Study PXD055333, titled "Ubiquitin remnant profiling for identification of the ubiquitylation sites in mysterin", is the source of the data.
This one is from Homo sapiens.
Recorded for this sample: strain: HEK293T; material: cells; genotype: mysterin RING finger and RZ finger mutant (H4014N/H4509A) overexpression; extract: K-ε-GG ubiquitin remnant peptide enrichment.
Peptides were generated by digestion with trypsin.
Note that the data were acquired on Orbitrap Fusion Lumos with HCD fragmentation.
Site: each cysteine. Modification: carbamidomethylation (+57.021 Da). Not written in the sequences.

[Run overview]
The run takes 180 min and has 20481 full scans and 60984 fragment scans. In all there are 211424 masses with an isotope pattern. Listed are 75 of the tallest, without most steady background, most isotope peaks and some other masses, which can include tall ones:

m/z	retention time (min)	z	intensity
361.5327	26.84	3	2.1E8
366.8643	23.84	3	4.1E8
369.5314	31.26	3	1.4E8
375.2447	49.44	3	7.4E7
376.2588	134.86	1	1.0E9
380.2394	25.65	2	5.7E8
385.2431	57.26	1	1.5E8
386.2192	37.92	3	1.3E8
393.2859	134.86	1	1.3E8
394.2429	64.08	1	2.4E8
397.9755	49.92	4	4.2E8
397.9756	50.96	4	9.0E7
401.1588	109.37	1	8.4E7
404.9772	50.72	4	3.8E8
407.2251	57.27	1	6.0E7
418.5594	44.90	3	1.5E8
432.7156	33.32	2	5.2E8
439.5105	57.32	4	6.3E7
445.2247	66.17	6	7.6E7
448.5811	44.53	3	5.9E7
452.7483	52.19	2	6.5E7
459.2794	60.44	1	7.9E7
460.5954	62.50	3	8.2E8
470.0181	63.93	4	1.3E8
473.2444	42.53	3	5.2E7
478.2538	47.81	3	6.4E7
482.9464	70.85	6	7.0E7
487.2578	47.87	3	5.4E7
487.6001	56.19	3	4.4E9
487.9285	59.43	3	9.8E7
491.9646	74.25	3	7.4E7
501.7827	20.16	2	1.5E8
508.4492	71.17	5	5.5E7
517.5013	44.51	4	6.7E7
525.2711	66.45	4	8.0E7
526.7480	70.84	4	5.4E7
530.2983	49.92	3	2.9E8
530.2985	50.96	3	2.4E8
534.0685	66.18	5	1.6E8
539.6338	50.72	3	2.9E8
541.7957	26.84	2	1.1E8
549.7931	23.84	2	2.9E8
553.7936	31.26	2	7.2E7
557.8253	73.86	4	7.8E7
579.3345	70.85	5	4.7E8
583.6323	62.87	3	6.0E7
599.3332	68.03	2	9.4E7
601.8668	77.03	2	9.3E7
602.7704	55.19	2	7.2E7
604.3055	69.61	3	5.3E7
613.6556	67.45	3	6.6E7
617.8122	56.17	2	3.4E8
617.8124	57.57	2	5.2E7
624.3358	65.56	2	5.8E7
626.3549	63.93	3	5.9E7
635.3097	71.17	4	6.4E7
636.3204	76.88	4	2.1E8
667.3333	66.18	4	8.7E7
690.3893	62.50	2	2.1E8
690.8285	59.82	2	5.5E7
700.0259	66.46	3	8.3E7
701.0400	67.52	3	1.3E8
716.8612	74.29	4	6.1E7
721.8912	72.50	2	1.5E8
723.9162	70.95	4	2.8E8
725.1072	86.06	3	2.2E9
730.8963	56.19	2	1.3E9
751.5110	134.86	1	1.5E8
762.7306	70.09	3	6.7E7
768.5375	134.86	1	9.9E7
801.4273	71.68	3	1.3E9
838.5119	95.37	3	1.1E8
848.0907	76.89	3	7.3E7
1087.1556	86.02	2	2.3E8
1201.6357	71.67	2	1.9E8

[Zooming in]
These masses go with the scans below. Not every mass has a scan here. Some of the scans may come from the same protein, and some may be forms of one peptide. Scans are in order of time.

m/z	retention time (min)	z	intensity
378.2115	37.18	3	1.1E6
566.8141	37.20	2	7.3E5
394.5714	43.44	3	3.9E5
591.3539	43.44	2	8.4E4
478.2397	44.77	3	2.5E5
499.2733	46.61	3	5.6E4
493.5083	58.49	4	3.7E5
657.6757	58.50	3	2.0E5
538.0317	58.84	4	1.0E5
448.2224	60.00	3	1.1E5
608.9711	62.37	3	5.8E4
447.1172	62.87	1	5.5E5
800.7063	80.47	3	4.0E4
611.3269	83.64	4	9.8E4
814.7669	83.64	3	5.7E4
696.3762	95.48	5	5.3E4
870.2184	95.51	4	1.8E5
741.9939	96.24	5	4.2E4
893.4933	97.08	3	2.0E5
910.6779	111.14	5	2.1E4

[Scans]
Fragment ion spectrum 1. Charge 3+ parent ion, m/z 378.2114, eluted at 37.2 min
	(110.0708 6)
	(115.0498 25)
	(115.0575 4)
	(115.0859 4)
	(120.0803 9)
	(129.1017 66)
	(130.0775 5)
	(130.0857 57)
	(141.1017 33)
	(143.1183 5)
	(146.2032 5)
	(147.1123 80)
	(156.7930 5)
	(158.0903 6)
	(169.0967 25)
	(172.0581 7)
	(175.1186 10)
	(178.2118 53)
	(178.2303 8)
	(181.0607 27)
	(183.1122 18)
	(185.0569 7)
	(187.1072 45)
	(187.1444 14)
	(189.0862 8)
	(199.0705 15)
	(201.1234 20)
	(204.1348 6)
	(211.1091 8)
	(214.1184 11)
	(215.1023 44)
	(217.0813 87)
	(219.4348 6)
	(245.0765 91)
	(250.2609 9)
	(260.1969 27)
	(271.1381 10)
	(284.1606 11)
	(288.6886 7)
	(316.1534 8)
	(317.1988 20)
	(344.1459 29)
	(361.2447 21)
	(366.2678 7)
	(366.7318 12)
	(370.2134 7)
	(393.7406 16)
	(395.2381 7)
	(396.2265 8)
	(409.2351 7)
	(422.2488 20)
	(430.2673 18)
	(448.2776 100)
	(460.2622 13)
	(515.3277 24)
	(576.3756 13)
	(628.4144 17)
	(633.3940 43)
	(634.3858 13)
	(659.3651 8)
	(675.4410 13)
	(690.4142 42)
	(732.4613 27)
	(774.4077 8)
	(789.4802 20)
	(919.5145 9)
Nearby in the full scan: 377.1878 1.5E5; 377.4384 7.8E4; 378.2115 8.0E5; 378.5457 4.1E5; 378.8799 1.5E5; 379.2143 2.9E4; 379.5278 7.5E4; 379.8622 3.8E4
Proposed sequence: VDEVK[GG]STIK 99%
From: Large ribosomal subunit protein uL1 (RPL10A, P62906)
Explained peaks: y1-H2O 129.1017, y1-NH3 130.0857, y1 147.1123, a2 187.1072, b2 215.1023, y2 260.1969, a3 316.1534, b3 344.1459, y3 361.2447, y6(2+) 395.2381, y4-H2O 430.2673, y4 448.2776, y5 690.4142, y6 789.4802

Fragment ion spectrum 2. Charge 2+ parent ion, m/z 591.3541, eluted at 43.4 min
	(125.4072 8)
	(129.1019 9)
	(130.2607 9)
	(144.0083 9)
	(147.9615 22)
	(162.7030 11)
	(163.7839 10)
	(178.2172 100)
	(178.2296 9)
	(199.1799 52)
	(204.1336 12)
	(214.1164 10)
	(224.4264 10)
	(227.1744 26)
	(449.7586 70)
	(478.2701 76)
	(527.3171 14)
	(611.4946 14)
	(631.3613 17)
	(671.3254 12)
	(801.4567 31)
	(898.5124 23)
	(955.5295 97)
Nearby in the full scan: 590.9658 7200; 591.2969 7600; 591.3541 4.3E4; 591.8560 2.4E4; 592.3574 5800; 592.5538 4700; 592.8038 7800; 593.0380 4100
Proposed sequence: ILGPGLNK[GG]AGK 98%
From: Large ribosomal subunit protein uL1 (RPL10A, P62906)
Explained peaks: y1-H2O 129.1019, a2 199.1799, y2 204.1336, b2 227.1744, y8(2+) 449.7586, y9(2+) 478.2701, y7 801.4567, y8 898.5124, y9 955.5295

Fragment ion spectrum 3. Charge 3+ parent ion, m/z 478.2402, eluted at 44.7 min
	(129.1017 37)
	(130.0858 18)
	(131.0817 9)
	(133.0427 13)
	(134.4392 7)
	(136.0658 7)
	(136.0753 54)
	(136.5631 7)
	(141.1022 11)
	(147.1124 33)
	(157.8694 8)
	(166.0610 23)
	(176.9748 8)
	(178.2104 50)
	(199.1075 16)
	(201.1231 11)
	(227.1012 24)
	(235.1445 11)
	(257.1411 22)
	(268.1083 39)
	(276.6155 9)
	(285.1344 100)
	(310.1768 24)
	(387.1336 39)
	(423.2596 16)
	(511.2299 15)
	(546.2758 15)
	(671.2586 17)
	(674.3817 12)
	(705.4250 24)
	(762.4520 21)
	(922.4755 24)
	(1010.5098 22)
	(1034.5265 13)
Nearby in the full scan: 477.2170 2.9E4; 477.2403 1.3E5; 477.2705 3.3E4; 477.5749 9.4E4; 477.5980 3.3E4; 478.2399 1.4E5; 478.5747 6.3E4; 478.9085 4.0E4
Proposed sequence: FHPECPK[GG]LYK 99%
From: U3 small nucleolar RNA-associated protein 6 homolog (UTP6, Q9NYH9)
Explained peaks: y1-H2O 129.1017, y1-NH3 130.0858, immonium C(cam) 133.0427, immonium Y 136.0753, y1 147.1124, internal PE-CO 199.1075, internal PE 227.1012, a2 257.1411, b2 285.1344, y2 310.1768, internal PEC 387.1336, y3 423.2596, b4 511.2299, b5 671.2586, y5 762.4520, y6 922.4755

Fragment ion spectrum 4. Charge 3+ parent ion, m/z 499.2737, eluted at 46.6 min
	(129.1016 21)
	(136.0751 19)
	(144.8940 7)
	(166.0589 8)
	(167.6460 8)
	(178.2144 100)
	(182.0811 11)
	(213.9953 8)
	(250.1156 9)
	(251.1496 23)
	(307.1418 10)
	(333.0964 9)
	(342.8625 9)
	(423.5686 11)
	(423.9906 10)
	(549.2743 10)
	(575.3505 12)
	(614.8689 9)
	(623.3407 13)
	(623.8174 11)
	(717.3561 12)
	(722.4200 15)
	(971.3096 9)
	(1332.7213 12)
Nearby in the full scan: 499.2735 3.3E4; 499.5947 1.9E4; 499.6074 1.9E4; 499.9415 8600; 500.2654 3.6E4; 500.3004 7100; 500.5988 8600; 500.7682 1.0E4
Proposed sequence: LHIGK[GG]GVQLECK 90%
From: Mothers against decapentaplegic homolog 4 (SMAD4, Q13485)
Explained peaks: y1-H2O 129.1016, b2 251.1496, y2 307.1418, y4 549.2743, y10(2+) 623.3407

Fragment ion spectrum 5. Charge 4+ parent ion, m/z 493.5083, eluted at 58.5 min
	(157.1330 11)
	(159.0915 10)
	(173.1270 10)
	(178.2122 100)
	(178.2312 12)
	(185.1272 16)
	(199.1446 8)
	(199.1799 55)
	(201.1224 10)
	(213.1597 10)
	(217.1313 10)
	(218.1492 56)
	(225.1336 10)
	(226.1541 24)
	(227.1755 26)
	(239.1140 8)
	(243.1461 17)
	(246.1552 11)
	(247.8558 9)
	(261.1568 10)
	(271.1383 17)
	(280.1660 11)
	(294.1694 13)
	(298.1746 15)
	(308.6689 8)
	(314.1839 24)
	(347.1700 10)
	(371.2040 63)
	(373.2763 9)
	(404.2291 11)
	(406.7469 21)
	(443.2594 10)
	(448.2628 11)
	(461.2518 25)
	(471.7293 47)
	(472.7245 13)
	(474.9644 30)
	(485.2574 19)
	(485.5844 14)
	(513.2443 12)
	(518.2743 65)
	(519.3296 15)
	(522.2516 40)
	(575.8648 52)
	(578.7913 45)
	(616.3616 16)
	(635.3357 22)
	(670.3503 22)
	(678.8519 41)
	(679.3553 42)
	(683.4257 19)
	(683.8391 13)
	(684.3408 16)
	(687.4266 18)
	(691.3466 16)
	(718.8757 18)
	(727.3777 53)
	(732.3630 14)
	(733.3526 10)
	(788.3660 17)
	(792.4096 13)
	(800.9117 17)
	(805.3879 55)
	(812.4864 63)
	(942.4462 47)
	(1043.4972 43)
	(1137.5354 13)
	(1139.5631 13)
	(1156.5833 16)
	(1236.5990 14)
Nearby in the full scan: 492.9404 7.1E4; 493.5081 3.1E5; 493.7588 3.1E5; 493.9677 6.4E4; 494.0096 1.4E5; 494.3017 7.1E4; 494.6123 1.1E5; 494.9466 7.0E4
Proposed sequence: AGK[GG]FPSLLTHNENMVAK 99%
From: Large ribosomal subunit protein uL1 (RPL10A, P62906)
Explained peaks: internal LL-CO 199.1799, y2-NH3 201.1224, y2 218.1492, internal LL 227.1755, internal TH 239.1140, internal PSL-H2O 280.1660, internal PSL 298.1746, b3 371.2040, y4 448.2628, y8(2+) 471.7293, y13(3+) 485.2574, y9-H2O(2+) 513.2443, b4 518.2743, y9(2+) 522.2516, y10(2+) 578.7913, y11(2+) 635.3357, y12(2+) 678.8519, y12(2+) M+1 679.3553, b6-H2O 684.3408, y6 691.3466, y13(2+) 727.3777, y7-NH3 788.3660, y14(2+) 800.9117, y7 805.3879, y8 942.4462, y9 1043.4972, y10-NH3 1139.5631, y10 1156.5833

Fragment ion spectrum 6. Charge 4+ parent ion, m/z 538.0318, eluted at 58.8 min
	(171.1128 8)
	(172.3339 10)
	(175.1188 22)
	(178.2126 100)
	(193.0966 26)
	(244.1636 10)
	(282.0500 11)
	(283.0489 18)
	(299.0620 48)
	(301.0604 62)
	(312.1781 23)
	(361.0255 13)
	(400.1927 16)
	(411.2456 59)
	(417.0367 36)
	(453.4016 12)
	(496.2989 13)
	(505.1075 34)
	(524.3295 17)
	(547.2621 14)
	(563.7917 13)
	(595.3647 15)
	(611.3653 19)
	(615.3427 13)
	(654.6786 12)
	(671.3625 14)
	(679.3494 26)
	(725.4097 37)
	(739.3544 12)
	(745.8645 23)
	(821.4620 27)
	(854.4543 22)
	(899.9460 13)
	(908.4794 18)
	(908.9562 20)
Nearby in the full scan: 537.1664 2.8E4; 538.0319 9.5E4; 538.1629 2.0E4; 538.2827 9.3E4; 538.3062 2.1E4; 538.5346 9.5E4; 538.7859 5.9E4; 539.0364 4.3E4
Proposed sequence: IGYSFK[GG]KDEIENSIVHR 50% or IGYSFKK[GG]DEIENSIVHR 45%
From: U3 small nucleolar RNA-associated protein 6 homolog (UTP6, Q9NYH9)
Explained peaks (best match): b2 171.1128, y1 175.1188, y2 312.1781, y3 411.2456, y4 524.3295, y5 611.3653, y16(3+) 679.3494, y6 725.4097, y7 854.4543, y14-NH3(2+) 899.9460, y14(2+) 908.4794

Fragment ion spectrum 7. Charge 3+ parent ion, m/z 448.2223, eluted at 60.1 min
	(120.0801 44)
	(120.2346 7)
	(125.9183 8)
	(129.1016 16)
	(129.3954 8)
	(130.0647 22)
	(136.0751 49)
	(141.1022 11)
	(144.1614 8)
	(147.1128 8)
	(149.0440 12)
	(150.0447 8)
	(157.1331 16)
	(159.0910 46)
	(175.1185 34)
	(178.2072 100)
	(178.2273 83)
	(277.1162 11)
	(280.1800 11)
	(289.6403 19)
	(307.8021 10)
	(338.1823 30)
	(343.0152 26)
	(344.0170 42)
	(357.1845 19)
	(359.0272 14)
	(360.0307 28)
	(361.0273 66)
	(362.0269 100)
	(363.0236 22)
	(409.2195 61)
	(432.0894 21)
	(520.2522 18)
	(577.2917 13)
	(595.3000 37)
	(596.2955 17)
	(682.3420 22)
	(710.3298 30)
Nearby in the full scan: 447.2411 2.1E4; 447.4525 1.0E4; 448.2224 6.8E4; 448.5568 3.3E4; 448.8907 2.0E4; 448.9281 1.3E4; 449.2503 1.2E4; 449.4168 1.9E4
Proposed sequence: NK[GG]YLDWAYR 99%
From: U3 small nucleolar RNA-associated protein 6 homolog (UTP6, Q9NYH9)
Explained peaks: immonium Y 136.0751, immonium W 159.0910, y1 175.1185, y4-NH3(2+) 289.6403, y2 338.1823, b2 357.1845, y3 409.2195, b3 520.2522, y4-H2O 577.2917, y4 595.3000, y5 710.3298

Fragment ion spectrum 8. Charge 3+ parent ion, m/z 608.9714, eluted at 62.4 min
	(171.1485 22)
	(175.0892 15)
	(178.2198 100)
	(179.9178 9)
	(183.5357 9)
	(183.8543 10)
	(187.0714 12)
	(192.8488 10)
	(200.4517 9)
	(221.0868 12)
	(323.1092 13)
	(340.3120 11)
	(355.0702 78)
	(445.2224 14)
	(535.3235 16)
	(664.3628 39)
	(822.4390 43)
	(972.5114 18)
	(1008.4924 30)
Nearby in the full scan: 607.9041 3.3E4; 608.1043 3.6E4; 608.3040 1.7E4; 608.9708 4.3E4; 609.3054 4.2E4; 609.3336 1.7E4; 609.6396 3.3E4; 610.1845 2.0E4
Proposed sequence: AMK[GG]MLQGESAEAFVAK 90%
From: U3 small nucleolar RNA-associated protein 6 homolog (UTP6, Q9NYH9)
Explained peaks: a2 175.0892, b3 445.2224, y5 535.3235, y6 664.3628, y8 822.4390, y10 1008.4924

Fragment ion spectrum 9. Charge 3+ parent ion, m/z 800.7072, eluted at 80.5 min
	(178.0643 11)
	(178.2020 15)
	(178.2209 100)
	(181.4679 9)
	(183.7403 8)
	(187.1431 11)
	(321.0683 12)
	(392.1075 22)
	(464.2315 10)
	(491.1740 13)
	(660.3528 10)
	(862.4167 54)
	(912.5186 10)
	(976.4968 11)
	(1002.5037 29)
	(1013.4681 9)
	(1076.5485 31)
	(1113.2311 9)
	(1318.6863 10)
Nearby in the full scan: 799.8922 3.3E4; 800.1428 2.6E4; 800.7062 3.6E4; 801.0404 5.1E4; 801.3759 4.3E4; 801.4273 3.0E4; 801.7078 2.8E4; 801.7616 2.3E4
Proposed sequence: CCAVYEEAVK[GG]TLPTEAMWK 90%
From: U3 small nucleolar RNA-associated protein 6 homolog (UTP6, Q9NYH9)
Explained peaks: b2 321.0683, b3 392.1075, y3 464.2315, b4 491.1740, y7 862.4167, y9 1076.5485, y10 1318.6863

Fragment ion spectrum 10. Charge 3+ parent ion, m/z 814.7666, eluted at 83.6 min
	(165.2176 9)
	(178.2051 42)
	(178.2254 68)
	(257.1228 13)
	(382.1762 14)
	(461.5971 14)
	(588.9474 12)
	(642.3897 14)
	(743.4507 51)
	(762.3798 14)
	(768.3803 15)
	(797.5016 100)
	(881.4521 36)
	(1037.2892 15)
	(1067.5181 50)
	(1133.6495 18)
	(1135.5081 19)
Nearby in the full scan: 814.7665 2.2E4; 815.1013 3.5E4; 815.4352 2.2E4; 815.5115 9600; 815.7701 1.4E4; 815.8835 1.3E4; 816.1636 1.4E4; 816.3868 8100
Proposed sequence: KLTWLYQLSK[GG]GELVTNCFK 85% or K[GG]LTWLYQLSKGELVTNCFK 5%
From: Cullin-1 (CUL1, Q13616)
Explained peaks (best match): b5 642.3897, y6 768.3803, y7 881.4521, y9 1067.5181, b9 1133.6495

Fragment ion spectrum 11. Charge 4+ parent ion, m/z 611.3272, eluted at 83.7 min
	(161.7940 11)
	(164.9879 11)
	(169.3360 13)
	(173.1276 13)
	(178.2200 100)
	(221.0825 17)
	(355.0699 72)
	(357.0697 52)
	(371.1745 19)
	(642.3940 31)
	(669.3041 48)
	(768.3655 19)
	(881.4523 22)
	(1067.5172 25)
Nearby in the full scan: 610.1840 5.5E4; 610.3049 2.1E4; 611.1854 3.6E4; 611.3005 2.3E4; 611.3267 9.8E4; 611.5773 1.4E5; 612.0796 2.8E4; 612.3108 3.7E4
The same neutral mass as scan 10, in a different charge state and at about the same time. Recurring here: that scan's b5, y6, y7 and y9.
Proposed sequence: KLTWLYQLSK[GG]GELVTNCFK 85% or K[GG]LTWLYQLSKGELVTNCFK 5%
From: Cullin-1 (CUL1, Q13616)
Explained peaks (best match): b5 642.3940, y5 669.3041, y6 768.3655, y7 881.4523, y9 1067.5172

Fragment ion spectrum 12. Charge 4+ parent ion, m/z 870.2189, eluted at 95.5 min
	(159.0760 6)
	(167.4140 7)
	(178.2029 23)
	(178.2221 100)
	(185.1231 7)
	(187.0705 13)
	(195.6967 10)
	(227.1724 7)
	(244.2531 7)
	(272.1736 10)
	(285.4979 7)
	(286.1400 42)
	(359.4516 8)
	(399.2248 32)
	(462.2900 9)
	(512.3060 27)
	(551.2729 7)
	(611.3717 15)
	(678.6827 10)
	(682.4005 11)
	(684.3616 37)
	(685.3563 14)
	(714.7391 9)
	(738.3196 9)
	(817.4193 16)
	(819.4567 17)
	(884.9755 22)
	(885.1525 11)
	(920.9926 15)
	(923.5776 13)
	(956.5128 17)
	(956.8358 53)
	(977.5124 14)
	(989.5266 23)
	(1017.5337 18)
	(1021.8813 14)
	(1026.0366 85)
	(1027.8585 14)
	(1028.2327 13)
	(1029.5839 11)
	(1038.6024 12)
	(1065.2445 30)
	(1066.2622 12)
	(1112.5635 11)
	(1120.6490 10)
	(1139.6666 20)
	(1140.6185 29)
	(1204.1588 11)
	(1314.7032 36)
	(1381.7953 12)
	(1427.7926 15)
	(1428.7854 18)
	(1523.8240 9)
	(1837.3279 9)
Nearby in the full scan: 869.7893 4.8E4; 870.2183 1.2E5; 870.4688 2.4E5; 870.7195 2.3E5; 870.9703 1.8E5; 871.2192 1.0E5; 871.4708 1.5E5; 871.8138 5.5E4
Proposed sequence: DAVLLVFANKQDLPNAMNAAEITDKLGLHSLR 99%
From: ADP-ribosylation factor 1 (ARF1, P84077) (or a close relative)
Explained peaks: a2 159.0760, b2 187.0705, b3 286.1400, b4 399.2248, y8(2+) 462.2900, b5 512.3060, b6 611.3717, y6 682.4005, y19(3+) 684.3616, y15(2+) 819.4567, y16(2+) 884.9755, b17(2+) 920.9926, y8 923.5776, y26(3+) 956.5128, y18(2+) 977.5124, b28(3+) 989.5266, y19-NH3(2+) 1017.5337, y19(2+) 1026.0366, y9 1038.6024, y10 1139.6666, b12 1314.7032, y12 1381.7953, b13 1427.7926, b13 M+1 1428.7854, y14 1523.8240

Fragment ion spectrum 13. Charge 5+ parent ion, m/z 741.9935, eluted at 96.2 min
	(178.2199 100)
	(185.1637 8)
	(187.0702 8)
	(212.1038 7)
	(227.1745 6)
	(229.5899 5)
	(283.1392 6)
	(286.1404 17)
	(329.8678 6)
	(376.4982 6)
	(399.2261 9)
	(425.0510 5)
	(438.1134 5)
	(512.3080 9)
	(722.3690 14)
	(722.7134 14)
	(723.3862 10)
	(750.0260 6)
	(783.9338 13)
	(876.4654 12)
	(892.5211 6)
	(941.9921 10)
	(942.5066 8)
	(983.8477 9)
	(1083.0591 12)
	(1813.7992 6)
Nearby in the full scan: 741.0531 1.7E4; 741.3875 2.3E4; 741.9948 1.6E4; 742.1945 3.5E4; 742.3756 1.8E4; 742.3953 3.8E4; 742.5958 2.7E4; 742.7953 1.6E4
Proposed sequence: DAVLLVFANK[GG]QDLPNAMNAAEITDK[GG]LGLHSLR 35% or none of these 65%
From: ADP-ribosylation factor 1 (ARF1, P84077) (or a close relative), if the peptide is right
Explained peaks: b2 187.0702, internal PNA 283.1392, b3 286.1404, b4 399.2261, b5 512.3080, y19(3+) 722.3690, y13(2+) 783.9338, y15(2+) 876.4654, y16(2+) 941.9921, y19(2+) 1083.0591

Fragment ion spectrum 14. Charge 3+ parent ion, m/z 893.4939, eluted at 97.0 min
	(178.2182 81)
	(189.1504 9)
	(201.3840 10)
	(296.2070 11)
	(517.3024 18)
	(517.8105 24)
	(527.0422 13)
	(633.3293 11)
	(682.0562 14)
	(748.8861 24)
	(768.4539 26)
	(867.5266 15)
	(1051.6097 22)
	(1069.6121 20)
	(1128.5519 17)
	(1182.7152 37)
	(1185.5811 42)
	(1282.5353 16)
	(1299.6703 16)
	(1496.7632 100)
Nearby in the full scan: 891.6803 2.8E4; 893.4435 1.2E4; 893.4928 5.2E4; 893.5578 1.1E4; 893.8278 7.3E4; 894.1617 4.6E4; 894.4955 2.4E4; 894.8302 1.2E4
Proposed sequence: LK[GG]LGEIVTTIPTIGFNVETVEYK 90%
From: ADP-ribosylation factor 1 (ARF1, P84077) (or a close relative)
Explained peaks: y13(2+) 748.8861, b6 768.4539, b7 867.5266, b9-H2O 1051.6097, b9 1069.6121, y9 1128.5519, b10 1182.7152, y10 1185.5811, y13 1496.7632

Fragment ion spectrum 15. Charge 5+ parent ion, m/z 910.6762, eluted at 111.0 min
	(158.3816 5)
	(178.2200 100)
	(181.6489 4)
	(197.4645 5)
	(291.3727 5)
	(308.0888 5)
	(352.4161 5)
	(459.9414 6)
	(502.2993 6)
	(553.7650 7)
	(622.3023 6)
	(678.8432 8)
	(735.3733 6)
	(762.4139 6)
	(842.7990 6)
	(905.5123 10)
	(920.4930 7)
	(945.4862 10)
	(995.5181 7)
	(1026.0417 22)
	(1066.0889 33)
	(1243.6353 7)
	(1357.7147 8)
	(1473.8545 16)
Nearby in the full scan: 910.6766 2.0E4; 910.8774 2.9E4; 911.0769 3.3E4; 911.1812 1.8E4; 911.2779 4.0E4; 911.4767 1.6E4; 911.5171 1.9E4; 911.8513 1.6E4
Proposed sequence: MLAEDELRDAVLLVFANK[GG]QDLPNAMNAAEITDKLGLHSLR 60% or none of these 40%
From: ADP-ribosylation factor 1 (ARF1, P84077) (or a close relative), if the peptide is right
Explained peaks: b11(2+) 622.3023, b12(2+) 678.8432, b13(2+) 735.3733, y17(2+) 920.4930, y25(3+) 945.4862, y19(2+) 1026.0417

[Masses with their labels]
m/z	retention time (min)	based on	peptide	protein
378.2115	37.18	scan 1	VDEVK[GG]STIK	RPL10A
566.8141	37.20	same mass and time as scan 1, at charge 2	VDEVK[GG]STIK	RPL10A
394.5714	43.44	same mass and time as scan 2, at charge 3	ILGPGLNK[GG]AGK	RPL10A
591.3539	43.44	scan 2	ILGPGLNK[GG]AGK	RPL10A
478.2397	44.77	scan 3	FHPECPK[GG]LYK	UTP6
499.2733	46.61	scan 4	LHIGK[GG]GVQLECK	SMAD4
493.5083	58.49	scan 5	AGK[GG]FPSLLTHNENMVAK	RPL10A
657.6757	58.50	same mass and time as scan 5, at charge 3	AGK[GG]FPSLLTHNENMVAK	RPL10A
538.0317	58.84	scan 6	IGYSFK[GG]KDEIENSIVHR (site uncertain)	UTP6
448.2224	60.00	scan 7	NK[GG]YLDWAYR	UTP6
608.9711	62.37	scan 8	AMK[GG]MLQGESAEAFVAK	UTP6
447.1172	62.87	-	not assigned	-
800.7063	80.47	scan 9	CCAVYEEAVK[GG]TLPTEAMWK	UTP6
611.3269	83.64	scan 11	KLTWLYQLSK[GG]GELVTNCFK (site uncertain)	CUL1
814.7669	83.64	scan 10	KLTWLYQLSK[GG]GELVTNCFK (site uncertain)	CUL1
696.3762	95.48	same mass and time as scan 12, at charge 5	DAVLLVFANKQDLPNAMNAAEITDKLGLHSLR	ARF1 (or a close relative)
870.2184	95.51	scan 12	DAVLLVFANKQDLPNAMNAAEITDKLGLHSLR	ARF1 (or a close relative)
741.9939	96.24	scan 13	DAVLLVFANK[GG]QDLPNAMNAAEITDK[GG]LGLHSLR (only a guess)	ARF1 (or a close relative), if the peptide is right
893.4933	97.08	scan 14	LK[GG]LGEIVTTIPTIGFNVETVEYK	ARF1 (or a close relative)
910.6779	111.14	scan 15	MLAEDELRDAVLLVFANK[GG]QDLPNAMNAAEITDKLGLHSLR (uncertain)	ARF1 (or a close relative), if the peptide is right

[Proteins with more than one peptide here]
- Scans 1, 2 and 5: 3 peptides of Large ribosomal subunit protein uL1 (RPL10A, P62906). These scans cover residues 123-156 of its 217 residues.
- Scans 3, 6, 7, 8 and 9: 5 peptides of U3 small nucleolar RNA-associated protein 6 homolog (UTP6, Q9NYH9). These scans cover residues 75-91, 171-180, 309-327, 478-486 and 573-588 of its 597 residues.
- Scans 12 and 14: 2 peptides of ADP-ribosylation factor 1 (ARF1, P84077). These scans cover residues 37-59 and 118-149 of its 181 residues. Each could also come from a close relative. Scans 13 and 15 may belong here too.